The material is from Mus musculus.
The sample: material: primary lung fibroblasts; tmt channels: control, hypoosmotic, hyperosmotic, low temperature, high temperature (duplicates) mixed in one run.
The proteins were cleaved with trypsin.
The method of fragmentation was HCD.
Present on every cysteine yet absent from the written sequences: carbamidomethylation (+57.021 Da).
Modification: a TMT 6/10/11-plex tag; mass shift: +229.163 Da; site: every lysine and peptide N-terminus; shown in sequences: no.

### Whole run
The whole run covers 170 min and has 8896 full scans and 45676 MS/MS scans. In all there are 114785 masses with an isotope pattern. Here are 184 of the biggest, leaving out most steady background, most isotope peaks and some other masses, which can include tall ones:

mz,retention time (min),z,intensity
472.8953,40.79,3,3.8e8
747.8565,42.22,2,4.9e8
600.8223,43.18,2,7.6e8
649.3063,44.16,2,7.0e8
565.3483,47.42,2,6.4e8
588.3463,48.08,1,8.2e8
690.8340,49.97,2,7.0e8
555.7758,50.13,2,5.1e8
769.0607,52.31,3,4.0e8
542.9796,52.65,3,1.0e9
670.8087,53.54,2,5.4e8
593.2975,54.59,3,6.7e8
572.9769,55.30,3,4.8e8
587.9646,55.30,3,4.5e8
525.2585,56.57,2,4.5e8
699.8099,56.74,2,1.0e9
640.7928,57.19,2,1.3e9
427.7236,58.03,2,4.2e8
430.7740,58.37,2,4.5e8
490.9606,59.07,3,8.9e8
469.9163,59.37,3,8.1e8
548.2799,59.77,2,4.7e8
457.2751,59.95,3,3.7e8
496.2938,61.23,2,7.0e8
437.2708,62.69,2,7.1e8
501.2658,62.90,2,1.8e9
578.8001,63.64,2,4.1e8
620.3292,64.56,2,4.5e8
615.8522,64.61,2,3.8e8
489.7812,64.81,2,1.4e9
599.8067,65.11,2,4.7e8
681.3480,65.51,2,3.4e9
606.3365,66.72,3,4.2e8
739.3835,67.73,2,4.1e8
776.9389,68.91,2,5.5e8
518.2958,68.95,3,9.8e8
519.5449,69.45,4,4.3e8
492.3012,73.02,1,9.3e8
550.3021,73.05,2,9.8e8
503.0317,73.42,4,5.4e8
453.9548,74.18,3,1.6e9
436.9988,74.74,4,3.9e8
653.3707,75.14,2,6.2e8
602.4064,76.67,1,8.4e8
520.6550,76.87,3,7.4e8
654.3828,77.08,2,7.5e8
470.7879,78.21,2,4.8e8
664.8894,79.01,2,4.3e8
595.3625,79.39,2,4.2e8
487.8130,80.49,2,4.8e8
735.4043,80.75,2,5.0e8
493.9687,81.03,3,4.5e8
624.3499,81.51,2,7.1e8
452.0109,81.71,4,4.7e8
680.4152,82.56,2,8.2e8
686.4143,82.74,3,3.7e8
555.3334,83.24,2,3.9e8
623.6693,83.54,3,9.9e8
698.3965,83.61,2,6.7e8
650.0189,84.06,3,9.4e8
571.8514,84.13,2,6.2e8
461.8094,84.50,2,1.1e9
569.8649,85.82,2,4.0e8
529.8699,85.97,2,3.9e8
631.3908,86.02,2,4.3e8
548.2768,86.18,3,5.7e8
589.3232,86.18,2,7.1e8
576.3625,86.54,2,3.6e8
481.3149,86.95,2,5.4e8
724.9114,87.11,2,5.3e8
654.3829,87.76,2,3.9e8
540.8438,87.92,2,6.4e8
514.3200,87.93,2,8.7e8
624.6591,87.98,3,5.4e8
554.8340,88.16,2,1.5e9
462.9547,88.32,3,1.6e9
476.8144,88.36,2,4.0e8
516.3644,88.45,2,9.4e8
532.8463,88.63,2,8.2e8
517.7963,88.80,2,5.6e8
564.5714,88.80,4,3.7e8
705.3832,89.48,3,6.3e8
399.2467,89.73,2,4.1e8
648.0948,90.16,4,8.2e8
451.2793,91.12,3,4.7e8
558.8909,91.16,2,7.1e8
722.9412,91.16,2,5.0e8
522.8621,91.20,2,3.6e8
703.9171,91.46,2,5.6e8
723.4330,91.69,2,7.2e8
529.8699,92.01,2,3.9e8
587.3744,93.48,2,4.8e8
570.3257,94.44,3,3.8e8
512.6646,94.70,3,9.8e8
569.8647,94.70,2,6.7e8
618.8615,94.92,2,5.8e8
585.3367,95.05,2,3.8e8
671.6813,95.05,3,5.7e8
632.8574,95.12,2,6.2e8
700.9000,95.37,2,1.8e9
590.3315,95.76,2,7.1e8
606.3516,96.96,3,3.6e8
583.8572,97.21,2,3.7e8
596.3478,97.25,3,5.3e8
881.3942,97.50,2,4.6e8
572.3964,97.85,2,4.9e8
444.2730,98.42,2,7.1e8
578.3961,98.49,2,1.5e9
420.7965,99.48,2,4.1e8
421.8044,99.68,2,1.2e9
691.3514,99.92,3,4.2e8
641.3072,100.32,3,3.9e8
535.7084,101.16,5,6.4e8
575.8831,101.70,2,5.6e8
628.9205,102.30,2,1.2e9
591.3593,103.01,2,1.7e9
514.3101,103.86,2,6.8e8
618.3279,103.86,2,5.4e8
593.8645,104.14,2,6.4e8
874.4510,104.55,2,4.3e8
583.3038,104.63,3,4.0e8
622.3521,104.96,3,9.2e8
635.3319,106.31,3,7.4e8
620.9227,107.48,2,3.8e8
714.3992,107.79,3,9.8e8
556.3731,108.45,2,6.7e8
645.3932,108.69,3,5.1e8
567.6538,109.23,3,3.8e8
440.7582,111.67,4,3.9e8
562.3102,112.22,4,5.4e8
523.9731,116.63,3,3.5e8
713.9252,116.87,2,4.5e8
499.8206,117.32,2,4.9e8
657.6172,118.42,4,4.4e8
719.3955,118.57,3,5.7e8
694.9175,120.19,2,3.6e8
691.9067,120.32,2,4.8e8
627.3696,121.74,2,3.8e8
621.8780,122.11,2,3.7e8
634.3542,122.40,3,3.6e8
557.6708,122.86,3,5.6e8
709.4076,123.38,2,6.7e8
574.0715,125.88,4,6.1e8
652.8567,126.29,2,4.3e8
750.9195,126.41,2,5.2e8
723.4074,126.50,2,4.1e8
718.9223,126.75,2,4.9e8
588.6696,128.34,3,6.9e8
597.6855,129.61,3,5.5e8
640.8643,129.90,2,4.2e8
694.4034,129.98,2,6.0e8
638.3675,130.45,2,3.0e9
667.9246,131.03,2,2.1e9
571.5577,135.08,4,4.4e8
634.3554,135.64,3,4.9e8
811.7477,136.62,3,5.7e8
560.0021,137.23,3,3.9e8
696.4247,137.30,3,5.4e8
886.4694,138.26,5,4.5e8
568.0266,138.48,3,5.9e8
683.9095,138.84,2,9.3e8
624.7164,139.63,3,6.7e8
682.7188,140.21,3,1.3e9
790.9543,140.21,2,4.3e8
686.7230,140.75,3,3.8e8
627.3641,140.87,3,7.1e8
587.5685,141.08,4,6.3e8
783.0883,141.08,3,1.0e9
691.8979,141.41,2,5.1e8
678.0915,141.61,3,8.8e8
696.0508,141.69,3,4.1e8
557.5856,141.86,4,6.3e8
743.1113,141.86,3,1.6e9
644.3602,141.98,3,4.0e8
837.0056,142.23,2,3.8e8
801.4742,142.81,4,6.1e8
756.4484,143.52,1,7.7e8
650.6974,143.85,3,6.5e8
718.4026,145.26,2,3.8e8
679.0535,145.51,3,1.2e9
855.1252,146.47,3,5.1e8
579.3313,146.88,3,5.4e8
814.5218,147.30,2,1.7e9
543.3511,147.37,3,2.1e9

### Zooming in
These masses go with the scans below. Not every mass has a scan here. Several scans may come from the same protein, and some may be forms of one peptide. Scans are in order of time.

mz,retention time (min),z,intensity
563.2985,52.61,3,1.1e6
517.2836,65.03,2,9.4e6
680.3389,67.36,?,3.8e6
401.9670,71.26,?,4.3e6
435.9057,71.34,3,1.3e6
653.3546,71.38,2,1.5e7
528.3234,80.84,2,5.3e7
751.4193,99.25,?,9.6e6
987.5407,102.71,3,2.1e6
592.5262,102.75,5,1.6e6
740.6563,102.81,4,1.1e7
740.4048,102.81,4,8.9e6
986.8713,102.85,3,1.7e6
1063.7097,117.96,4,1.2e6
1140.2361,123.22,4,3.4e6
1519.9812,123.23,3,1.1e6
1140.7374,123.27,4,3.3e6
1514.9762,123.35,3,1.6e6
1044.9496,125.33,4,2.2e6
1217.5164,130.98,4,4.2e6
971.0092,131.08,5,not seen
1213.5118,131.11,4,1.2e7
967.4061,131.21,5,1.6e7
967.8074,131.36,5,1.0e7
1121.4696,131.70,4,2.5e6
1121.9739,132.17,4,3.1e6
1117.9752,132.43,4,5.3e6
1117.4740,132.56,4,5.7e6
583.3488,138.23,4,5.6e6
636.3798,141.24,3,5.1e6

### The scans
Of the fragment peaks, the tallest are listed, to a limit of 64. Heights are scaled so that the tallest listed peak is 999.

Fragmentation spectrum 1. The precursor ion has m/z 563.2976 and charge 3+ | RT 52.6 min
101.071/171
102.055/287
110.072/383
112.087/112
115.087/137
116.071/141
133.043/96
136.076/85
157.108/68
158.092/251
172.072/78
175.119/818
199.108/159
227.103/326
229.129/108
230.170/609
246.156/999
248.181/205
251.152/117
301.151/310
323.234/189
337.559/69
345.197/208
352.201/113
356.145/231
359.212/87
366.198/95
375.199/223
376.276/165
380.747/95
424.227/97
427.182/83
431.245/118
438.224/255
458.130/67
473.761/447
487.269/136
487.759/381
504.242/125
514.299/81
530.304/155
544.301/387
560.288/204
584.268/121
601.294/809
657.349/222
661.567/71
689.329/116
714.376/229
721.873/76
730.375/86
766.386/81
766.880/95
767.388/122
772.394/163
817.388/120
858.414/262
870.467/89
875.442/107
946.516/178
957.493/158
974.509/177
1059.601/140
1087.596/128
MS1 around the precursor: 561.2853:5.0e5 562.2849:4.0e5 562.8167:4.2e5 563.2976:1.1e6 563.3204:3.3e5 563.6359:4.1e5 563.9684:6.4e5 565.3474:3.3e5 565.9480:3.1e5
Peaks accounted for: immonium E (102.055); immonium R-NH3 (112.087); y(1)-H2O+ (157.108); y(1)-NH3+ (158.092); y(1)+ (175.119); int. PE-CO (199.108); int. PE (227.103); y(2)-NH3+ (229.129); cleaved tag (230.170); y(2)+ (246.156); b(2)++ (251.152); y(5)++ (301.151); b(1)+ (345.197); int. PEE (356.145); b(4)++ (366.198); y(3)+ (375.199); int. PEEA (427.182); b(6)++ (438.224); b(7)++ (487.759); y(4)+ (504.242); b(8)++ (544.301); y(5)-NH3+ (584.268); y(5)+ (601.294); b(10)++ (657.349); y(6)+ (714.376); b(11)++ (721.873); b(6)-NH3+ (858.414); y(8)+ (870.467); b(6)+ (875.442); a(7)+ (946.516); y(9)+ (957.493); b(7)+ (974.509); a(8)+ (1059.601); b(8)+ (1087.596)
Ranking: {"DRTESGVLPEEAR": "99%"}
From: ATP-dependent RNA helicase DDX24 (Ddx24, Q9ESV0)

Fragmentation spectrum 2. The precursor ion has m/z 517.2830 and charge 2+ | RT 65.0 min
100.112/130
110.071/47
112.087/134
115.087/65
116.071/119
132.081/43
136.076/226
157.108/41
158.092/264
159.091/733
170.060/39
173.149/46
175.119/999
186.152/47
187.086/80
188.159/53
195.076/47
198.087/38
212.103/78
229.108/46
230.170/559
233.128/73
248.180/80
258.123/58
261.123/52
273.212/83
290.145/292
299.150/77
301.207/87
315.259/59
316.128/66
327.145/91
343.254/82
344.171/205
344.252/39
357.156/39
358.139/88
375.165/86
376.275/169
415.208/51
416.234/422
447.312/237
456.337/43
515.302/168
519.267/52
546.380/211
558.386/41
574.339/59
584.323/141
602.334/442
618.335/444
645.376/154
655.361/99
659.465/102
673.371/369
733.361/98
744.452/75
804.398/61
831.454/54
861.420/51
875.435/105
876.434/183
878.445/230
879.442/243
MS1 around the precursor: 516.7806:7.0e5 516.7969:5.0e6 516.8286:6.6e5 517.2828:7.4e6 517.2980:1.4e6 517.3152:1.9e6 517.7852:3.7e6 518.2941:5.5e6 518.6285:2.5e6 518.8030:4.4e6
Peaks accounted for: immonium R-NH3 (112.087); y(1)-H2O+ (157.108); y(1)-NH3+ (158.092); immonium W (159.091); y(1)+ (175.119); cleaved tag (230.170); int. AW (258.123); a(1)+ (273.212); b(1)+ (301.207); y(2)-NH3+ (344.171); y(3)-NH3+ (415.208); b(2)+ (416.234); b(3)+ (515.302); y(4)+ (519.267); a(4)+ (574.339); b(4)-H2O+ (584.323); b(4)+ (602.334); y(5)+ (618.335); a(5)+ (645.376); b(5)-H2O+ (655.361); b(5)+ (673.371); y(6)+ (733.361)
Ranking: {"ADVSAWR": "99%"}
From: ATP-dependent RNA helicase DDX24 (Ddx24, Q9ESV0)

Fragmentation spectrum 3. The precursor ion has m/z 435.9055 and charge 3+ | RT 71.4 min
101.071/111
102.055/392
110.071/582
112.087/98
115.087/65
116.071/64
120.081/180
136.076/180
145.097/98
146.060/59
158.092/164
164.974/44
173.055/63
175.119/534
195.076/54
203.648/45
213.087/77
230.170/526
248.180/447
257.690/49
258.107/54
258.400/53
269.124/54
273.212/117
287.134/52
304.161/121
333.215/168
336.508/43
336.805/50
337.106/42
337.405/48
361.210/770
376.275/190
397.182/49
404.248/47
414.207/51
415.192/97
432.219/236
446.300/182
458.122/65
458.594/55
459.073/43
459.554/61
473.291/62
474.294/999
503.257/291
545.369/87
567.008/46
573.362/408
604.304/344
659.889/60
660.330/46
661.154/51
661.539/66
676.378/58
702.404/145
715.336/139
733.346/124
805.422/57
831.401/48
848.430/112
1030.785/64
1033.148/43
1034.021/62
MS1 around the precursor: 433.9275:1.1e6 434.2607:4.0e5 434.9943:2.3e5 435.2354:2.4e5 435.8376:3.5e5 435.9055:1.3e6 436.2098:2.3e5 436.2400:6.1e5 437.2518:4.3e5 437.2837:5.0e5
Peaks accounted for: immonium Q (101.071); immonium E (102.055); immonium R-NH3 (112.087); y(1)-NH3+ (158.092); y(1)+ (175.119); cleaved tag (230.170); int. QE (258.107); y(2)-NH3+ (287.134); y(2)+ (304.161); a(1)+ (333.215); b(1)+ (361.210); y(3)-H2O+ (414.207); y(3)-NH3+ (415.192); y(3)+ (432.219); a(2)+ (446.300); b(2)+ (474.294); y(4)+ (503.257); a(3)+ (545.369); b(3)+ (573.362); y(5)+ (604.304); b(4)+ (702.404); y(6)-H2O+ (715.336); y(6)+ (733.346)
Ranking: {"MLVETAQER": "99%"}
From: Presenilin-1 (Psen1, P49769) (or a close relative)

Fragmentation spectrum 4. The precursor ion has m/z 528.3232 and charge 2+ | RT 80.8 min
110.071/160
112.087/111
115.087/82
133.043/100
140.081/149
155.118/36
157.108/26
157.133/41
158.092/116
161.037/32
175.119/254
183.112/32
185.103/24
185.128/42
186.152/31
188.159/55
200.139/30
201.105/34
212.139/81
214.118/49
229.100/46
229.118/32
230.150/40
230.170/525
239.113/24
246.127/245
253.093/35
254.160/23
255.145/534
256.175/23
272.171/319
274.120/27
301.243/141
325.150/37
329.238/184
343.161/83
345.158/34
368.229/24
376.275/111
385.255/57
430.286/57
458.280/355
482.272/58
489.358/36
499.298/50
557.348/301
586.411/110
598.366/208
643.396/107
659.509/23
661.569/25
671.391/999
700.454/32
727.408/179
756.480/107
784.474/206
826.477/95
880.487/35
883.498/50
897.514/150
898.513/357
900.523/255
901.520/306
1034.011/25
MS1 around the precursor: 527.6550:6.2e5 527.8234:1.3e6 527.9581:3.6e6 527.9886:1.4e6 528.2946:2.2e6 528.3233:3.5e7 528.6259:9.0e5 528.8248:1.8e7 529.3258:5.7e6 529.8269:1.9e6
Peaks accounted for: immonium R-NH3 (112.087); y(1)-H2O+ (157.108); y(1)-NH3+ (158.092); y(1)+ (175.119); int. VN (214.118); int. EV (229.118); cleaved tag (230.170); y(2)-H2O+ (254.160); y(2)-NH3+ (255.145); y(2)+ (272.171); a(1)+ (301.243); int. EVN-H2O (325.150); b(1)+ (329.238); int. EVN (343.161); y(3)-NH3+ (368.229); y(3)+ (385.255); a(2)+ (430.286); b(2)+ (458.280); y(4)-NH3+ (482.272); y(4)+ (499.298); b(3)+ (557.348); y(5)+ (598.366); a(4)+ (643.396); b(4)+ (671.391); y(6)+ (727.408); a(5)+ (756.480); b(5)+ (784.474)
Ranking: {"VEVNIPR": "99%"}
From: Protein pelota homolog (Pelo, Q80X73)

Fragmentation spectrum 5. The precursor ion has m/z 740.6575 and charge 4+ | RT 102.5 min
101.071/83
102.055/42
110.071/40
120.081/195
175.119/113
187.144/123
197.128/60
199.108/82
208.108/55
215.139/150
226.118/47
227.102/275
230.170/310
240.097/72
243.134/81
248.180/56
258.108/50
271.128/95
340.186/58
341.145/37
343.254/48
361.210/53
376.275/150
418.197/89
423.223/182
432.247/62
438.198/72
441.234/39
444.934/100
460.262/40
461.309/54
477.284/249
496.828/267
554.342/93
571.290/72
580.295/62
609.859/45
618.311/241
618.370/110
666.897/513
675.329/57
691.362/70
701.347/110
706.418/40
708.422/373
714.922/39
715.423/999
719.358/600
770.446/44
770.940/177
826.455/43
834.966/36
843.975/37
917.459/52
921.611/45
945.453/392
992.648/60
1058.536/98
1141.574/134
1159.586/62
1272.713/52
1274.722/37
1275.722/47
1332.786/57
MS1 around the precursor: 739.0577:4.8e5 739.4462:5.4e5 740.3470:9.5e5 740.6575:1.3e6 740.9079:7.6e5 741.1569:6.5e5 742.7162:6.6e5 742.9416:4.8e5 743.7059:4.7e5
Peaks accounted for: immonium Q (101.071); immonium E (102.055); int. LT-CO (187.144); int. LT-H2O (197.128); int. TP (199.108); int. LT (215.139); int. QP (226.118); int. PE (227.102); cleaved tag (230.170); int. EQ-H2O (240.097); int. EL (243.134); int. EQ (258.108); int. PEL (340.186); int. PQD (341.145); b(1)+ (361.210); y(1)+ (376.275); b(2)+ (432.247); int. PPQD (438.198); int. TPEL (441.234); y(8)+++ (444.934); y(4)++ (461.309); y(9)+++ (477.284); y(5)++ (496.828); y(6)++ (554.342); y(7)-NH3++ (609.859); b(4)+ (618.311); y(7)++ (618.370); y(8)++ (666.897); a(5)+ (691.362); b(5)-H2O+ (701.347); y(9)-H2O++ (706.418); y(9)++ (715.423); b(5)+ (719.358); y(10)-H2O++ (770.446); y(10)-NH3++ (770.940); y(11)-H2O++ (834.966); y(11)++ (843.975); a(7)+ (917.459); y(4)+ (921.611); b(7)+ (945.453); y(5)+ (992.648); b(8)+ (1058.536); b(9)-H2O+ (1141.574); b(9)+ (1159.586); y(8)+ (1332.786)
Ranking: {"MAGETPELTLEQPPQDASTKK via the M+1 peak": "99%"}
From: Predicted gene 45808 (Gm45808, A0A1B0GSH8)

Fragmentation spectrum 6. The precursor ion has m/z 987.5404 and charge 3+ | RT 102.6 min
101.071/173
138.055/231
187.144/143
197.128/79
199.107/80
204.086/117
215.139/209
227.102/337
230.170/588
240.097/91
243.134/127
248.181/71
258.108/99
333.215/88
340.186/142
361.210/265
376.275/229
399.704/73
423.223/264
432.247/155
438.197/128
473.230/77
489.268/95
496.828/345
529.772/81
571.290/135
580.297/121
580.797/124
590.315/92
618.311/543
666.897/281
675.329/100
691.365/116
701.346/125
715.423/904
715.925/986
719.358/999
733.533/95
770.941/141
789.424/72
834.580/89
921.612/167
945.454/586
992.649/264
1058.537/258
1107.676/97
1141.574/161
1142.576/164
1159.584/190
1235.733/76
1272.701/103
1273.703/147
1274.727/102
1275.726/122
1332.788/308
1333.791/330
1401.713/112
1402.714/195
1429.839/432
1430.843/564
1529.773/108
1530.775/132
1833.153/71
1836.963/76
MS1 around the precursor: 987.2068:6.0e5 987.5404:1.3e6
Peaks accounted for: immonium Q (101.071); int. LT-CO (187.144); int. LT-H2O (197.128); int. TP (199.107); int. LT (215.139); int. PE (227.102); cleaved tag (230.170); int. EQ-H2O (240.097); int. EL (243.134); int. EQ (258.108); a(1)+ (333.215); int. PEL (340.186); b(1)+ (361.210); y(1)+ (376.275); b(2)+ (432.247); int. PPQD (438.197); b(3)+ (489.268); y(5)++ (496.828); a(4)+ (590.315); b(4)+ (618.311); y(8)++ (666.897); a(5)+ (691.365); b(5)-H2O+ (701.346); y(9)++ (715.423); y(9)++ M+1 (715.925); b(5)+ (719.358); y(2)+ (733.533); y(10)-NH3++ (770.941); y(3)+ (834.580); y(4)+ (921.612); b(7)+ (945.454); y(5)+ (992.649); b(8)+ (1058.537); y(6)+ (1107.676); b(9)-H2O+ (1141.574); b(9)-H2O+ M+1 (1142.576); b(9)+ (1159.584); y(7)+ (1235.733); y(8)+ (1332.788); y(8)+ M+1 (1333.791); b(11)+ (1401.713); b(11)+ M+1 (1402.714); y(9)+ (1429.839); y(9)+ M+1 (1430.843); b(12)+ (1529.773); b(12)+ M+1 (1530.775)
Ranking: {"MAGETPELTLEQPPQDASTKK via the M+2 peak": "99%"}
From: Predicted gene 45808 (Gm45808, A0A1B0GSH8)

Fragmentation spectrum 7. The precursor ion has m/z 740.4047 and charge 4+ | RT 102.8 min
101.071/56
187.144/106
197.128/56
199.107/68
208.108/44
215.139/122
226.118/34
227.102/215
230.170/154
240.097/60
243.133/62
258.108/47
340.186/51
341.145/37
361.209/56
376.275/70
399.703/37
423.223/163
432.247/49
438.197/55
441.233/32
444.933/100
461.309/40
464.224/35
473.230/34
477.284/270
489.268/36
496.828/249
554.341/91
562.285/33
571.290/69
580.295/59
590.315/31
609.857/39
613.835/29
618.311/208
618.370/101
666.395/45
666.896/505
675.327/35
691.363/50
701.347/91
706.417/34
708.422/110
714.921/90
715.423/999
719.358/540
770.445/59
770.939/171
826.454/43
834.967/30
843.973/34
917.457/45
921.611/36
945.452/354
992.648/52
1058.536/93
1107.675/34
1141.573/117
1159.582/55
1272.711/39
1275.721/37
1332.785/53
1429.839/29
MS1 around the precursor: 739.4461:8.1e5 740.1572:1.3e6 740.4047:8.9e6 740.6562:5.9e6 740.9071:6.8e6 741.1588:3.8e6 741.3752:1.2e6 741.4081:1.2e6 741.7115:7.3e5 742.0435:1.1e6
Peaks accounted for: immonium Q (101.071); int. LT-CO (187.144); int. LT-H2O (197.128); int. TP (199.107); int. LT (215.139); int. QP (226.118); int. PE (227.102); cleaved tag (230.170); int. EQ-H2O (240.097); int. EL (243.133); int. EQ (258.108); int. PEL (340.186); int. PQD (341.145); b(1)+ (361.209); y(1)+ (376.275); b(2)+ (432.247); int. PPQD (438.197); int. TPEL (441.233); y(8)+++ (444.933); y(4)++ (461.309); y(9)+++ (477.284); b(3)+ (489.268); y(5)++ (496.828); y(6)++ (554.341); a(4)+ (590.315); y(7)-NH3++ (609.857); b(4)+ (618.311); y(7)++ (618.370); y(8)++ (666.896); a(5)+ (691.363); b(5)-H2O+ (701.347); y(9)-H2O++ (706.417); y(9)++ (715.423); b(5)+ (719.358); y(10)-H2O++ (770.445); y(10)-NH3++ (770.939); y(11)-H2O++ (834.967); y(11)++ (843.973); a(7)+ (917.457); y(4)+ (921.611); b(7)+ (945.452); y(5)+ (992.648); b(8)+ (1058.536); y(6)+ (1107.675); b(9)-H2O+ (1141.573); b(9)+ (1159.582); y(8)+ (1332.785); y(9)+ (1429.839)
Ranking: {"MAGETPELTLEQPPQDASTKK": "99%"}
From: Predicted gene 45808 (Gm45808, A0A1B0GSH8)

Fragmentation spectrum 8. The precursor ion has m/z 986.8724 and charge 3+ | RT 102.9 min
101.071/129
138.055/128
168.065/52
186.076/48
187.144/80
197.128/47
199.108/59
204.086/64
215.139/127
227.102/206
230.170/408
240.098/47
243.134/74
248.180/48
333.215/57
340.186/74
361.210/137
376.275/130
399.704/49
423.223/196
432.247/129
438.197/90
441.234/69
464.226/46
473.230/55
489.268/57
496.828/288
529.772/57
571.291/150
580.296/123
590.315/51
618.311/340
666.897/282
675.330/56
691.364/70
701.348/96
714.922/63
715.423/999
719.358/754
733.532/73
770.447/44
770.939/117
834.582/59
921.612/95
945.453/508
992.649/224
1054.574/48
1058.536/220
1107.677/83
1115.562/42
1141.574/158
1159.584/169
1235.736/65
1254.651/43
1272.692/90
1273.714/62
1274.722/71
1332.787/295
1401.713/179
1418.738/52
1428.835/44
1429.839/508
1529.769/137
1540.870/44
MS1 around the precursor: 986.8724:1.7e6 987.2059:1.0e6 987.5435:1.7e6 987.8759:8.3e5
Same neutral mass as scan 7, in a different charge state and at about the same time. Recurring here: that scan's y(4)+, y(5)+, y(5)++, y(6)+, y(8)+, y(8)++, y(9)+ and y(9)++.
Peaks accounted for: immonium Q (101.071); int. LT-CO (187.144); int. LT-H2O (197.128); int. TP (199.108); int. LT (215.139); int. PE (227.102); cleaved tag (230.170); int. EL (243.134); a(1)+ (333.215); int. PEL (340.186); b(1)+ (361.210); y(1)+ (376.275); b(2)+ (432.247); int. PPQD (438.197); int. TPEL (441.234); b(3)+ (489.268); y(5)++ (496.828); a(4)+ (590.315); b(4)+ (618.311); y(8)++ (666.897); a(5)+ (691.364); b(5)-H2O+ (701.348); y(9)++ (715.423); b(5)+ (719.358); y(2)+ (733.532); y(10)-H2O++ (770.447); y(10)-NH3++ (770.939); y(3)+ (834.582); y(4)+ (921.612); b(7)+ (945.453); y(5)+ (992.649); b(8)+ (1058.536); y(6)+ (1107.677); b(9)-H2O+ (1141.574); b(9)+ (1159.584); y(7)+ (1235.736); b(10)-H2O+ (1254.651); y(8)+ (1332.787); b(11)+ (1401.713); y(9)+ (1429.839); b(12)+ (1529.769); y(10)-NH3+ (1540.870)
Ranking: {"MAGETPELTLEQPPQDASTKK": "99%"}
From: Predicted gene 45808 (Gm45808, A0A1B0GSH8)

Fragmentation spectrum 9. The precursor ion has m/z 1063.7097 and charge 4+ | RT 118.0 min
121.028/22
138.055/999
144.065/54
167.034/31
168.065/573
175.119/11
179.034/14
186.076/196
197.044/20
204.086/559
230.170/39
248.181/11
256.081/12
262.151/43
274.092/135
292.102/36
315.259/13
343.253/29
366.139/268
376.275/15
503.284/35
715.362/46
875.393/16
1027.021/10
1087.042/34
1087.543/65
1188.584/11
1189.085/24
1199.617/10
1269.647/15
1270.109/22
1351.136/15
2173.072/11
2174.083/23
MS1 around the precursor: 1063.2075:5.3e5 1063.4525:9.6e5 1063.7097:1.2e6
Peaks accounted for: oxonium HexNAc fragment (138.055); oxonium HexNAc fragment (144.065); oxonium HexNAc-2H2O (168.065); y(1)+ (175.119); oxonium HexNAc-H2O (186.076); oxonium HexNAc (204.086); cleaved tag (230.170); y(2)+ (262.151); a(1)+ (315.259); b(1)+ (343.253); oxonium HexHexNAc (366.139); b(2)+ (503.284); b(4)+ (715.362); b(5)+ (875.393); Y1++ (1087.042); Y1++ M+1 (1087.543); Y2++ (1188.584); Y2++ M+1 (1189.085); b(9)+ (1269.647); Y1+ (2173.072); Y1+ M+1 (2174.083)
Ranking: {"LCPDCPLLAPLNDSR, glycosylated (about 2280 Da of glycan, composition uncertain), taking the precursor as the M+2 isotope peak": "90%"}
From: Alpha-2-HS-glycoprotein (AHSG, P12763, Bos taurus), a common contaminant

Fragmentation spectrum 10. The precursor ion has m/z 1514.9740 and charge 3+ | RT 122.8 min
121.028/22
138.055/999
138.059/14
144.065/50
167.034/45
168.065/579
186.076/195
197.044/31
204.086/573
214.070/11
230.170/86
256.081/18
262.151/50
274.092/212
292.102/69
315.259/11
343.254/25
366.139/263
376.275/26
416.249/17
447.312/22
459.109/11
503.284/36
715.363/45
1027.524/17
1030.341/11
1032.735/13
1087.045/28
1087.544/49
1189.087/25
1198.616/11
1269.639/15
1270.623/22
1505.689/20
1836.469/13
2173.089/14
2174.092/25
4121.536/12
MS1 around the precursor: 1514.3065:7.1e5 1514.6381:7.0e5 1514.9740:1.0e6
Peaks accounted for: -
Ranking: not identified

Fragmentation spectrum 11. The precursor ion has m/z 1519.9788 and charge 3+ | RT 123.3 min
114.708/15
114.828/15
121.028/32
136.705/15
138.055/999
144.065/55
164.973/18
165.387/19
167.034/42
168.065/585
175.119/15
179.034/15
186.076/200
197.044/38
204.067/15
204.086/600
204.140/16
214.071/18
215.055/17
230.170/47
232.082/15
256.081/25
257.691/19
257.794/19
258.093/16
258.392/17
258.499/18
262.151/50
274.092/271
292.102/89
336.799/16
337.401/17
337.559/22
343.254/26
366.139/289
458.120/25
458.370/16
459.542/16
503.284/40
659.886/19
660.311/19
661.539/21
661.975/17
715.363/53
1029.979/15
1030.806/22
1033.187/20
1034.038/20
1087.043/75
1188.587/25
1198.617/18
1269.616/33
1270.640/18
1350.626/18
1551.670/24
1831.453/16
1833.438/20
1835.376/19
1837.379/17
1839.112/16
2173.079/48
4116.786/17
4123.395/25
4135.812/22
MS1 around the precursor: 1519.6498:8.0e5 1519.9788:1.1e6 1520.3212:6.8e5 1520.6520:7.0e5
Peaks accounted for: oxonium HexNAc fragment (138.055); oxonium HexNAc fragment (144.065); oxonium HexNAc-2H2O (168.065); y(1)+ (175.119); oxonium HexNAc-H2O (186.076); oxonium HexNAc (204.086); cleaved tag (230.170); int. CP (258.093); y(2)+ (262.151); b(1)+ (343.254); oxonium HexHexNAc (366.139); b(2)+ (503.284); b(4)+ (715.363); Y1++ (1087.043); Y2++ (1188.587); b(8)+ (1198.617); Y3++ (1269.616); Y4++ (1350.626); Y1+ (2173.079)
Ranking: {"LCPDCPLLAPLNDSR, glycosylated (about 2588 Da of glycan, composition uncertain)": "90%"}
From: Alpha-2-HS-glycoprotein (AHSG, P12763, Bos taurus), a common contaminant

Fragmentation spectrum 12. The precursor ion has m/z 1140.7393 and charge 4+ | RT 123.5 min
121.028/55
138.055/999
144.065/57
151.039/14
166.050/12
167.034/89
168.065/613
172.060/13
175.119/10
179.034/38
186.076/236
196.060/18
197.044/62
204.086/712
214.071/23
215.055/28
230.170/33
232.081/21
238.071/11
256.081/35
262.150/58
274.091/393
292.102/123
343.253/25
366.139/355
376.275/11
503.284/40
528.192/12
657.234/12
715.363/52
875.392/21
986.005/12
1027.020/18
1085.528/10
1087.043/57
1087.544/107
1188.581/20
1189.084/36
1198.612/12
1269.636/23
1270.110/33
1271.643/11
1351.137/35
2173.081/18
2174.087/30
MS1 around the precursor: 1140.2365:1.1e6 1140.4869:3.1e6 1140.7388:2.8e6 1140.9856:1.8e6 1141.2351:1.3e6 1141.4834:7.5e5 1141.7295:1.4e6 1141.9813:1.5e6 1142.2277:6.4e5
Peaks accounted for: oxonium HexNAc fragment (138.055); oxonium HexNAc fragment (144.065); oxonium HexNAc-2H2O (168.065); y(1)+ (175.119); oxonium HexNAc-H2O (186.076); oxonium HexNAc (204.086); cleaved tag (230.170); y(2)+ (262.150); b(1)+ (343.253); oxonium HexHexNAc (366.139); b(2)+ (503.284); oxonium Hex2HexNAc (528.192); b(4)+ (715.363); b(5)+ (875.392); b(7)+ (1085.528); Y1++ (1087.043); Y1++ M+1 (1087.544); Y2++ (1188.581); Y2++ M+1 (1189.084); b(8)+ (1198.612); Y1+ (2173.081); Y1+ M+1 (2174.087)
Ranking: {"LCPDCPLLAPLNDSR, glycosylated (about 2588 Da of glycan, composition uncertain), taking the precursor as the M+2 isotope peak": "90%"}
From: Alpha-2-HS-glycoprotein (AHSG, P12763, Bos taurus), a common contaminant

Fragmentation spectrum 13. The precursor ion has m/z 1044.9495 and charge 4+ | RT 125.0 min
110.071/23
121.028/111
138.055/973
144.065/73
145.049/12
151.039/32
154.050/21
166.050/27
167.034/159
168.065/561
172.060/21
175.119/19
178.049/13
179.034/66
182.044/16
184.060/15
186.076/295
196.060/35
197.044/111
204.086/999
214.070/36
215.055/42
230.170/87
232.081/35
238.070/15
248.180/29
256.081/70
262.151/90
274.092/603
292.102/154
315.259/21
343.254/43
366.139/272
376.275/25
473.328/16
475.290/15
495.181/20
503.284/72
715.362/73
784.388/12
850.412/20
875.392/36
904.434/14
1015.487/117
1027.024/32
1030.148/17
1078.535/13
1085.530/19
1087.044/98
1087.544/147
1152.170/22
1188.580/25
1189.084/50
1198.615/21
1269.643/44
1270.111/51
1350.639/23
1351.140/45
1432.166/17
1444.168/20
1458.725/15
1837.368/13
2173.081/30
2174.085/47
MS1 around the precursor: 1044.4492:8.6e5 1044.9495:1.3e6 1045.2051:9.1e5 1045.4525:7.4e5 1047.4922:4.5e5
Peaks accounted for: oxonium HexNAc fragment (138.055); oxonium HexNAc fragment (144.065); oxonium HexNAc-2H2O (168.065); y(1)+ (175.119); oxonium HexNAc-H2O (186.076); oxonium HexNAc (204.086); cleaved tag (230.170); y(2)+ (262.151); oxonium NeuAc-H2O (274.092); oxonium NeuAc (292.102); a(1)+ (315.259); b(1)+ (343.254); oxonium HexHexNAc (366.139); a(2)+ (475.290); b(2)+ (503.284); b(4)+ (715.362); b(5)+ (875.392); b(7)+ (1085.530); Y1++ (1087.044); Y1++ M+1 (1087.544); Y2++ (1188.580); Y2++ M+1 (1189.084); b(8)+ (1198.615); b(9)+ (1269.643); Y4++ (1350.639); Y4++ M+1 (1351.140); Y1+ (2173.081); Y1+ M+1 (2174.085)
Ranking: {"LCPDCPLLAPLN(HexNAc4Hex5NeuAc2)DSR via the M+2 peak": "90%"}
From: Alpha-2-HS-glycoprotein (AHSG, P12763, Bos taurus), a common contaminant

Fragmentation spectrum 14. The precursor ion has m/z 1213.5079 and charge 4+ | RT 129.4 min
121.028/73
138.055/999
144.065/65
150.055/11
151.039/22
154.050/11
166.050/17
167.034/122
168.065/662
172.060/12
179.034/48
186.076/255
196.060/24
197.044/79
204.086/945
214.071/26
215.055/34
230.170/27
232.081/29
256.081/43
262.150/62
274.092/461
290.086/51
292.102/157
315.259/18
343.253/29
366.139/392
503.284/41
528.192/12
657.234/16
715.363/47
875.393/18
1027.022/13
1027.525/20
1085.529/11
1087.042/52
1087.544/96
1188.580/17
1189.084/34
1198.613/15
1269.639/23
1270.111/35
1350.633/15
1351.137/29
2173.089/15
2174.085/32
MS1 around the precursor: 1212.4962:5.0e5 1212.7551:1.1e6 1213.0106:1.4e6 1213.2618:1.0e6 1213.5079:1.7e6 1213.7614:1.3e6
Peaks accounted for: oxonium HexNAc fragment (138.055); oxonium HexNAc fragment (144.065); oxonium HexNAc-2H2O (168.065); oxonium HexNAc-H2O (186.076); oxonium HexNAc (204.086); cleaved tag (230.170); y(2)+ (262.150); a(1)+ (315.259); b(1)+ (343.253); oxonium HexHexNAc (366.139); b(2)+ (503.284); oxonium Hex2HexNAc (528.192); b(4)+ (715.363); b(5)+ (875.393); b(7)+ (1085.529); Y1++ (1087.042); Y1++ M+1 (1087.544); Y2++ (1188.580); Y2++ M+1 (1189.084); b(8)+ (1198.613); b(9)+ (1269.639); Y4++ (1350.633); Y4++ M+1 (1351.137); Y1+ (2173.089); Y1+ M+1 (2174.085)
Ranking: {"LCPDCPLLAPLNDSR plus an N-glycan near 2880 Da; its composition is open, taking the precursor as the M+1 isotope peak": "90%"}
From: Alpha-2-HS-glycoprotein (AHSG, P12763, Bos taurus), a common contaminant

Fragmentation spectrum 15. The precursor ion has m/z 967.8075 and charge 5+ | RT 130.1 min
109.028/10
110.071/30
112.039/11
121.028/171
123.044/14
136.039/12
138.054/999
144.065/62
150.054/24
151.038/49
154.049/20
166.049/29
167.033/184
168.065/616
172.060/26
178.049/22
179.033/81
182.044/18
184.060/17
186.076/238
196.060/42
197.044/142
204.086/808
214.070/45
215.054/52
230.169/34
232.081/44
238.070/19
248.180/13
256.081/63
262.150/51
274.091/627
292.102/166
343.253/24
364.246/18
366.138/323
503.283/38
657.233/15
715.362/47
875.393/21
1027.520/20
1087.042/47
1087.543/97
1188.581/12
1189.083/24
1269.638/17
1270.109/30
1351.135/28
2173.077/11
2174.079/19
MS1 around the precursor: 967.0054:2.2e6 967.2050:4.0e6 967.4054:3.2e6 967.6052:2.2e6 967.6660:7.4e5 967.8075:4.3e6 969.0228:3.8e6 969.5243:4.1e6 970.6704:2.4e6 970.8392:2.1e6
Peaks accounted for: oxonium HexNAc fragment (138.054); oxonium HexNAc fragment (144.065); oxonium HexNAc-2H2O (168.065); oxonium HexNAc-H2O (186.076); oxonium HexNAc (204.086); cleaved tag (230.169); y(2)+ (262.150); b(1)+ (343.253); oxonium HexHexNAc (366.138); b(2)+ (503.283); b(4)+ (715.362); b(5)+ (875.393); Y1++ (1087.042); Y1++ M+1 (1087.543); Y2++ (1188.581); Y2++ M+1 (1189.083); b(9)+ (1269.638); Y1+ (2173.077); Y1+ M+1 (2174.079)
Ranking: {"LCPDCPLLAPLNDSR plus an N-glycan near 2864 Da; its composition is open, taking the precursor as the M+1 isotope peak": "90%"}
From: Alpha-2-HS-glycoprotein (AHSG, P12763, Bos taurus), a common contaminant

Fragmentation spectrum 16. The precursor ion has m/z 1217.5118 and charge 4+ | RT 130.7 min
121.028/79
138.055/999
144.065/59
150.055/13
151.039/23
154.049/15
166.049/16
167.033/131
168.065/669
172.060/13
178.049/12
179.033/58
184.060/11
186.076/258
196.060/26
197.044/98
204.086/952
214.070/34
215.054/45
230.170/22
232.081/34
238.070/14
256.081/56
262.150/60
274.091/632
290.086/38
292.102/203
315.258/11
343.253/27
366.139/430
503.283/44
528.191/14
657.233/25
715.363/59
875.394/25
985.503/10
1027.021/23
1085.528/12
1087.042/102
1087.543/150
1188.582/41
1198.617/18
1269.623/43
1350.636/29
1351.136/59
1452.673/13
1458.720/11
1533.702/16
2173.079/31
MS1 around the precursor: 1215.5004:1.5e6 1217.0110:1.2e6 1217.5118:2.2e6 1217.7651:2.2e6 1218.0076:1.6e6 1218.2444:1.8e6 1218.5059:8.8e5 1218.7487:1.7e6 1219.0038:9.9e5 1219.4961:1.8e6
Peaks accounted for: oxonium HexNAc fragment (138.055); oxonium HexNAc fragment (144.065); oxonium HexNAc-2H2O (168.065); oxonium HexNAc-H2O (186.076); oxonium HexNAc (204.086); cleaved tag (230.170); y(2)+ (262.150); oxonium NeuAc-H2O (274.091); oxonium NeuAc (292.102); a(1)+ (315.258); b(1)+ (343.253); oxonium HexHexNAc (366.139); b(2)+ (503.283); oxonium Hex2HexNAc (528.191); oxonium HexHexNAcNeuAc (657.233); b(4)+ (715.363); b(5)+ (875.394); Y0++ (985.503); b(7)+ (1085.528); Y1++ (1087.042); Y1++ M+1 (1087.543); Y2++ (1188.582); b(8)+ (1198.617); Y4++ (1350.636); Y4++ M+1 (1351.136); Y1+ (2173.079)
Ranking: {"LCPDCPLLAPLNDSR, glycosylated (about 2895 Da of glycan, composition uncertain), taking the precursor as the M+2 isotope peak": "90%"}
From: Alpha-2-HS-glycoprotein (AHSG, P12763, Bos taurus), a common contaminant

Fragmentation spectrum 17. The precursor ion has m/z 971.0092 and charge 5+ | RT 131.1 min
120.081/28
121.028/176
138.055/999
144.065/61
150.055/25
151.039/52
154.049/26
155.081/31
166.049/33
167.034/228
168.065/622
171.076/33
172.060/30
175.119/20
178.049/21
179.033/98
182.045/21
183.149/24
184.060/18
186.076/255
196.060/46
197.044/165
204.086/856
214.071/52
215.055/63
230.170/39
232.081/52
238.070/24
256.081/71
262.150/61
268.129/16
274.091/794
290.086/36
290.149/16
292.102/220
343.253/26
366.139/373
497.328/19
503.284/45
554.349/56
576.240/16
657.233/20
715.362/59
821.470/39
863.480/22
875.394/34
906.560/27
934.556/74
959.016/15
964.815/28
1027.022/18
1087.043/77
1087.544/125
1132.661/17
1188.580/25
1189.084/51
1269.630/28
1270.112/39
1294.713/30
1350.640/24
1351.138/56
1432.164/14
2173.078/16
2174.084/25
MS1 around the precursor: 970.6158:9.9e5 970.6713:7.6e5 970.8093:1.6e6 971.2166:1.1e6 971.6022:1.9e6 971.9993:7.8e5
Peaks accounted for: oxonium HexNAc fragment (138.055); oxonium HexNAc fragment (144.065); oxonium HexNAc-2H2O (168.065); y(1)+ (175.119); oxonium HexNAc-H2O (186.076); oxonium HexNAc (204.086); cleaved tag (230.170); y(2)+ (262.150); b(1)+ (343.253); oxonium HexHexNAc (366.139); b(2)+ (503.284); b(4)+ (715.362); b(5)+ (875.394); Y1++ (1087.043); Y1++ M+1 (1087.544); Y2++ (1188.580); Y2++ M+1 (1189.084); Y4++ (1350.640); Y4++ M+1 (1351.138); Y1+ (2173.078); Y1+ M+1 (2174.084)
Ranking: {"LCPDCPLLAPLNDSR plus an N-glycan near 2880 Da; its composition is open, taking the precursor as the M+1 isotope peak": "90%"}
From: Alpha-2-HS-glycoprotein (AHSG, P12763, Bos taurus), a common contaminant

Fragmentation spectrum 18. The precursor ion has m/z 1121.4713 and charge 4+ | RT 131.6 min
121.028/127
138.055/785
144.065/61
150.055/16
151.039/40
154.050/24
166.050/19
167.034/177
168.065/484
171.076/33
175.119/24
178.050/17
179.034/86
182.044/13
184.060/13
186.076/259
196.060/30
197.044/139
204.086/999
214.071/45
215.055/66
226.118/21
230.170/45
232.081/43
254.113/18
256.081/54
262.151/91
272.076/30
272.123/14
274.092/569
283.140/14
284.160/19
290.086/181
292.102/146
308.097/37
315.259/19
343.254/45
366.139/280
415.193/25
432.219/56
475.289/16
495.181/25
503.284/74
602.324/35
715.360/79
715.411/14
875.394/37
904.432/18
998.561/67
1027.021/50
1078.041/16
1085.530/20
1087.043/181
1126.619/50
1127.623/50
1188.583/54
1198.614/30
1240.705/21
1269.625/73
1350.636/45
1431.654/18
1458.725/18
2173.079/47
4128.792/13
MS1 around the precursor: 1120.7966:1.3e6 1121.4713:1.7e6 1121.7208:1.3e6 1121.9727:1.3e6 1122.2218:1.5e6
Peaks accounted for: oxonium HexNAc fragment (138.055); oxonium HexNAc fragment (144.065); oxonium HexNAc-2H2O (168.065); y(1)+ (175.119); oxonium HexNAc-H2O (186.076); oxonium HexNAc (204.086); cleaved tag (230.170); y(2)+ (262.151); oxonium NeuAc-H2O (274.092); oxonium NeuGc-H2O (290.086); oxonium NeuAc (292.102); oxonium NeuGc (308.097); a(1)+ (315.259); b(1)+ (343.254); oxonium HexHexNAc (366.139); a(2)+ (475.289); b(2)+ (503.284); b(4)+ (715.360); b(5)+ (875.394); y(9)+ (998.561); b(7)+ (1085.530); Y1++ (1087.043); Y2++ (1188.583); b(8)+ (1198.614); Y4++ (1350.636); Y5++ (1431.654); Y1+ (2173.079)
Ranking: {"LCPDCPLLAPLN(HexNAc4Hex5NeuAc2NeuGc1)DSR via the M+1 peak": "90%"}
From: Alpha-2-HS-glycoprotein (AHSG, P12763, Bos taurus), a common contaminant

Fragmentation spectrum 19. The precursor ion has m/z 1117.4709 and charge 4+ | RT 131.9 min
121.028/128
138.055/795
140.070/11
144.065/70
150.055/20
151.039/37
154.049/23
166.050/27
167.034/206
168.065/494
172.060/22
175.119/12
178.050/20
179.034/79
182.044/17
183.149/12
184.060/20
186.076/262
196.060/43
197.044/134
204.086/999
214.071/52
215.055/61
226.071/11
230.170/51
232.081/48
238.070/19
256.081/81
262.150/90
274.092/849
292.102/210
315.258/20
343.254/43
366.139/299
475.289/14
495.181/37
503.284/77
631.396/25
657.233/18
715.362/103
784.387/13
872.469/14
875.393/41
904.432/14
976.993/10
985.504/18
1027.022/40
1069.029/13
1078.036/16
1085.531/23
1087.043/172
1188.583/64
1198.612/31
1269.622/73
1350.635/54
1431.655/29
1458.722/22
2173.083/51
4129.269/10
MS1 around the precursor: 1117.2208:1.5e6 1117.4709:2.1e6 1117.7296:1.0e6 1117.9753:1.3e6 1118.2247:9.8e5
Peaks accounted for: oxonium HexNAc fragment (138.055); oxonium HexNAc fragment (144.065); oxonium HexNAc-2H2O (168.065); y(1)+ (175.119); oxonium HexNAc-H2O (186.076); oxonium HexNAc (204.086); cleaved tag (230.170); y(2)+ (262.150); oxonium NeuAc-H2O (274.092); oxonium NeuAc (292.102); a(1)+ (315.258); b(1)+ (343.254); oxonium HexHexNAc (366.139); a(2)+ (475.289); b(2)+ (503.284); oxonium HexHexNAcNeuAc (657.233); b(4)+ (715.362); b(5)+ (875.393); Y0++ (985.504); b(7)+ (1085.531); Y1++ (1087.043); Y2++ (1188.583); b(8)+ (1198.612); Y4++ (1350.635); Y5++ (1431.655); Y1+ (2173.083)
Ranking: {"LCPDCPLLAPLN(HexNAc4Hex5NeuAc3)DSR via the M+1 peak": "90%"}
From: Alpha-2-HS-glycoprotein (AHSG, P12763, Bos taurus), a common contaminant

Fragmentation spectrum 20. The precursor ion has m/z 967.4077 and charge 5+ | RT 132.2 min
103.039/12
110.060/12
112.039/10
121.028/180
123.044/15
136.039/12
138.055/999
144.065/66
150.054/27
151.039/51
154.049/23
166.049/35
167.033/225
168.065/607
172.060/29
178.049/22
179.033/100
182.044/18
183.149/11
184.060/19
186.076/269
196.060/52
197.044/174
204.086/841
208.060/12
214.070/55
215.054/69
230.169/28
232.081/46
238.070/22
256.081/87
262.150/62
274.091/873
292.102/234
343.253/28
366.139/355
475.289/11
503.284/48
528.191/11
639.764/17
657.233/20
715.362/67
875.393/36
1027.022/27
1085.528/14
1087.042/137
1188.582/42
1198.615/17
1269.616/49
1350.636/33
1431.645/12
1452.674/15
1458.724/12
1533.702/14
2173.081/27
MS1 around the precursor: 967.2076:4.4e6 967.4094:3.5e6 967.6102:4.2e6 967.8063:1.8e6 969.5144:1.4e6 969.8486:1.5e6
Peaks accounted for: oxonium HexNAc fragment (138.055); oxonium HexNAc fragment (144.065); oxonium HexNAc-2H2O (168.065); oxonium HexNAc-H2O (186.076); oxonium HexNAc (204.086); cleaved tag (230.169); y(2)+ (262.150); oxonium NeuAc-H2O (274.091); oxonium NeuAc (292.102); b(1)+ (343.253); oxonium HexHexNAc (366.139); a(2)+ (475.289); b(2)+ (503.284); oxonium Hex2HexNAc (528.191); oxonium HexHexNAcNeuAc (657.233); b(4)+ (715.362); b(5)+ (875.393); b(7)+ (1085.528); Y1++ (1087.042); Y2++ (1188.582); b(8)+ (1198.615); Y3++ (1269.616); Y4++ (1350.636); Y1+ (2173.081)
Ranking: {"LCPDCPLLAPLN(HexNAc5Hex6NeuAc3)DSR via the M+2 peak": "90%"}
From: Alpha-2-HS-glycoprotein (AHSG, P12763, Bos taurus), a common contaminant

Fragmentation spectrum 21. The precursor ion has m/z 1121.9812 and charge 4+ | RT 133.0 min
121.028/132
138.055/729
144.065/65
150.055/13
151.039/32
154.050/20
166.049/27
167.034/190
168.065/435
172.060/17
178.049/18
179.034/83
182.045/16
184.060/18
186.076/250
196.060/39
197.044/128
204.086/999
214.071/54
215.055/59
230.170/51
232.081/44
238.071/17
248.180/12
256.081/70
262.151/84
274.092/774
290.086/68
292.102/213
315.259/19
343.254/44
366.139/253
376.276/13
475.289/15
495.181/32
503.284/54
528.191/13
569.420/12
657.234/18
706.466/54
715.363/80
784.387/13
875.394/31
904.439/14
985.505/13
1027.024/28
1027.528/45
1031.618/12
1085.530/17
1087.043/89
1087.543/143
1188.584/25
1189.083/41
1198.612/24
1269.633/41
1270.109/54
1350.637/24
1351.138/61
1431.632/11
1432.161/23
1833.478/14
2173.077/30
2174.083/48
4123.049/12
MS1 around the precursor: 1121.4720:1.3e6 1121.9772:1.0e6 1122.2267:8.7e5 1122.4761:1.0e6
Peaks accounted for: oxonium HexNAc fragment (138.055); oxonium HexNAc fragment (144.065); oxonium HexNAc-2H2O (168.065); oxonium HexNAc-H2O (186.076); oxonium HexNAc (204.086); cleaved tag (230.170); y(2)+ (262.151); a(1)+ (315.259); b(1)+ (343.254); oxonium HexHexNAc (366.139); a(2)+ (475.289); b(2)+ (503.284); oxonium Hex2HexNAc (528.191); b(4)+ (715.363); b(5)+ (875.394); Y0++ (985.505); b(7)+ (1085.530); Y1++ (1087.043); Y1++ M+1 (1087.543); Y2++ (1188.584); Y2++ M+1 (1189.083); b(8)+ (1198.612); Y4++ (1350.637); Y4++ M+1 (1351.138); Y1+ (2173.077); Y1+ M+1 (2174.083)
Ranking: {"LCPDCPLLAPLNDSR plus an N-glycan near 2515 Da; its composition is open": "90%"}
From: Alpha-2-HS-glycoprotein (AHSG, P12763, Bos taurus), a common contaminant

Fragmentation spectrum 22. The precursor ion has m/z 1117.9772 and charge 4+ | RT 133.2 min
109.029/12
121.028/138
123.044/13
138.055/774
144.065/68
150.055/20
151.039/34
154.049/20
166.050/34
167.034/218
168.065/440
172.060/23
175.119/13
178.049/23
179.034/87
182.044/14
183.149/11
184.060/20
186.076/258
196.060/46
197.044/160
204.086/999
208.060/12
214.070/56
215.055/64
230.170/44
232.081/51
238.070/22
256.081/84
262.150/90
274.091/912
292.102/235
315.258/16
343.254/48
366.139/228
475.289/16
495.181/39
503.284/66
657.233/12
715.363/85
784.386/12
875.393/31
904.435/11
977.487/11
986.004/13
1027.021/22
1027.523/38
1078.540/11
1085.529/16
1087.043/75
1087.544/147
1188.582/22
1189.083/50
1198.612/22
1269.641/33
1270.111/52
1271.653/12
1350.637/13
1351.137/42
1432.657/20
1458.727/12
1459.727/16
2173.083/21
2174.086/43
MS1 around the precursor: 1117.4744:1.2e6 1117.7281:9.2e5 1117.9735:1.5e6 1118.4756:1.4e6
Peaks accounted for: oxonium HexNAc fragment (138.055); oxonium HexNAc fragment (144.065); oxonium HexNAc-2H2O (168.065); y(1)+ (175.119); oxonium HexNAc-H2O (186.076); oxonium HexNAc (204.086); cleaved tag (230.170); y(2)+ (262.150); a(1)+ (315.258); b(1)+ (343.254); oxonium HexHexNAc (366.139); a(2)+ (475.289); b(2)+ (503.284); b(4)+ (715.363); b(5)+ (875.393); b(7)+ (1085.529); Y1++ (1087.043); Y1++ M+1 (1087.544); Y2++ (1188.582); Y2++ M+1 (1189.083); b(8)+ (1198.612); b(9)+ (1269.641); Y4++ (1350.637); Y1+ (2173.083); Y1+ M+1 (2174.086)
Ranking: {"LCPDCPLLAPLNDSR, glycosylated (about 2499 Da of glycan, composition uncertain)": "90%"}
From: Alpha-2-HS-glycoprotein (AHSG, P12763, Bos taurus), a common contaminant

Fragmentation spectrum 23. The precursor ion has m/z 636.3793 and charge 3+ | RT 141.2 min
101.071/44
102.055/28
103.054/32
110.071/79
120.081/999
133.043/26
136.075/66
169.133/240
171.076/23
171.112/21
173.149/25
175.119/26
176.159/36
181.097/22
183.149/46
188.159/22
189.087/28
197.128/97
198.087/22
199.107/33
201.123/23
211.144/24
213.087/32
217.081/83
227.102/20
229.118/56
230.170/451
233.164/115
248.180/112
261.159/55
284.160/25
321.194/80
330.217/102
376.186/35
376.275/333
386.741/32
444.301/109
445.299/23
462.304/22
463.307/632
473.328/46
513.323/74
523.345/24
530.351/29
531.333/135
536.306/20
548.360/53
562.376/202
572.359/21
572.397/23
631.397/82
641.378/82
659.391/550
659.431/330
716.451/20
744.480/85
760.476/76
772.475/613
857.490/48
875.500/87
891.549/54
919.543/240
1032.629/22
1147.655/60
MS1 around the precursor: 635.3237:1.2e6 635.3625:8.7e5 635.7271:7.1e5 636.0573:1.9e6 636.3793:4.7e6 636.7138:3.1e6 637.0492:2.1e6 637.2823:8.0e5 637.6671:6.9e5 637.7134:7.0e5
Peaks accounted for: immonium Q (101.071); immonium F (120.081); int. PV-CO (169.133); int. TP-CO (171.112); int. TP-H2O (181.097); int. DT-CO (189.087); int. PV (197.128); int. TP (199.107); int. LS (201.123); int. DT (217.081); int. ID (229.118); cleaved tag (230.170); int. LF-CO (233.164); int. LF (261.159); int. PVS (284.160); y(4)++ (330.217); int. FID (376.186); y(1)+ (376.275); b(2)+ (444.301); y(2)-H2O+ (445.299); y(2)+ (463.307); b(3)-H2O+ (513.323); b(3)+ (531.333); y(3)+ (562.376); a(4)+ (631.397); b(4)-H2O+ (641.378); b(4)+ (659.391); y(4)+ (659.431); a(5)+ (744.480); y(5)+ (760.476); b(5)+ (772.475); y(6)-H2O+ (857.490); y(6)+ (875.500); a(6)+ (891.549); b(6)+ (919.543); b(7)+ (1032.629); b(8)+ (1147.655)
Ranking: {"TLSQLFIDTPVSK": "99%"}
From: Polycystin-2 (Pkd2, O35245)

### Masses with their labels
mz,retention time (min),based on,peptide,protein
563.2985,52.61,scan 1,DRTESGVLPEEAR,Ddx24
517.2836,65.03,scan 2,ADVSAWR,Ddx24
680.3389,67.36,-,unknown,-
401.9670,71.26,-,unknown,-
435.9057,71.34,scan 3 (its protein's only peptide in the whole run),MLVETAQER,Psen1 (or a close relative) (rests on one peptide)
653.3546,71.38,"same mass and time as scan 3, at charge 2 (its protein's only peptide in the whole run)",MLVETAQER,Psen1 (or a close relative) (rests on one peptide)
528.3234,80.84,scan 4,VEVNIPR,Pelo
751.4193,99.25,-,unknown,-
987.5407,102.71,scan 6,MAGETPELTLEQPPQDASTKK via the M+2 peak,Predicted gene 45808 (A0A1B0GSH8)
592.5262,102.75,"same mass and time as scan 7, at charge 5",MAGETPELTLEQPPQDASTKK,Predicted gene 45808 (A0A1B0GSH8)
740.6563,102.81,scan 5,MAGETPELTLEQPPQDASTKK via the M+1 peak,Predicted gene 45808 (A0A1B0GSH8)
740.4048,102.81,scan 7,MAGETPELTLEQPPQDASTKK,Predicted gene 45808 (A0A1B0GSH8)
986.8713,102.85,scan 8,MAGETPELTLEQPPQDASTKK,Predicted gene 45808 (A0A1B0GSH8)
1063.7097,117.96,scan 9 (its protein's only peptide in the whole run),"LCPDCPLLAPLNDSR carrying about 2280 Da of N-glycan of unsettled composition, taking the precursor as the M+2 isotope peak","AHSG of Bos taurus, a contaminant (rests on one peptide)"
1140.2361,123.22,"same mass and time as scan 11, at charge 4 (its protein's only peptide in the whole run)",LCPDCPLLAPLNDSR carrying about 2588 Da of N-glycan of unsettled composition,"AHSG of Bos taurus, a contaminant (rests on one peptide)"
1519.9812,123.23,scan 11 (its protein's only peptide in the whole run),"LCPDCPLLAPLNDSR with an N-glycan of about 2588 Da, composition not settled","AHSG of Bos taurus, a contaminant (rests on one peptide)"
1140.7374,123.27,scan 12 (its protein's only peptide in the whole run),"LCPDCPLLAPLNDSR with an N-glycan of about 2588 Da, composition not settled, taking the precursor as the M+2 isotope peak","AHSG of Bos taurus, a contaminant (rests on one peptide)"
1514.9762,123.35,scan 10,unknown,-
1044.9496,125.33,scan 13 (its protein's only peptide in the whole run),LCPDCPLLAPLN(HexNAc4Hex5NeuAc2)DSR via the M+2 peak,"AHSG of Bos taurus, a contaminant (rests on one peptide)"
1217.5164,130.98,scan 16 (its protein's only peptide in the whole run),"LCPDCPLLAPLNDSR carrying about 2895 Da of N-glycan of unsettled composition, taking the precursor as the M+2 isotope peak","AHSG of Bos taurus, a contaminant (rests on one peptide)"
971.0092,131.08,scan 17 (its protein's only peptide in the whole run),"LCPDCPLLAPLNDSR plus an N-glycan near 2880 Da; its composition is open, taking the precursor as the M+1 isotope peak","AHSG of Bos taurus, a contaminant (rests on one peptide)"
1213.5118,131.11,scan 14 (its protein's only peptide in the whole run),"LCPDCPLLAPLNDSR plus an N-glycan near 2880 Da; its composition is open, taking the precursor as the M+1 isotope peak","AHSG of Bos taurus, a contaminant (rests on one peptide)"
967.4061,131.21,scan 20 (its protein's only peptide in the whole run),LCPDCPLLAPLN(HexNAc5Hex6NeuAc3)DSR via the M+2 peak,"AHSG of Bos taurus, a contaminant (rests on one peptide)"
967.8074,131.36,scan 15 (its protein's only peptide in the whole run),"LCPDCPLLAPLNDSR with an N-glycan of about 2864 Da, composition not settled, taking the precursor as the M+1 isotope peak","AHSG of Bos taurus, a contaminant (rests on one peptide)"
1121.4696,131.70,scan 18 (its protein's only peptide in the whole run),LCPDCPLLAPLN(HexNAc4Hex5NeuAc2NeuGc1)DSR via the M+1 peak,"AHSG of Bos taurus, a contaminant (rests on one peptide)"
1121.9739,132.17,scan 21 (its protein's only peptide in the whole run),"LCPDCPLLAPLNDSR with an N-glycan of about 2515 Da, composition not settled","AHSG of Bos taurus, a contaminant (rests on one peptide)"
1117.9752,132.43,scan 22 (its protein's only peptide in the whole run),LCPDCPLLAPLNDSR carrying about 2499 Da of N-glycan of unsettled composition,"AHSG of Bos taurus, a contaminant (rests on one peptide)"
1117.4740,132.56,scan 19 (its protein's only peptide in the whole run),LCPDCPLLAPLN(HexNAc4Hex5NeuAc3)DSR via the M+1 peak,"AHSG of Bos taurus, a contaminant (rests on one peptide)"
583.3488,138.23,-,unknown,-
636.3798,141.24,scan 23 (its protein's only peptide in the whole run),TLSQLFIDTPVSK,Pkd2 (rests on one peptide)

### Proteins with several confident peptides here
- Scans 1 and 2: 2 peptides of ATP-dependent RNA helicase DDX24 (Ddx24, Q9ESV0). These scans cover residues 190-196 and 292-304 of its 857 residues.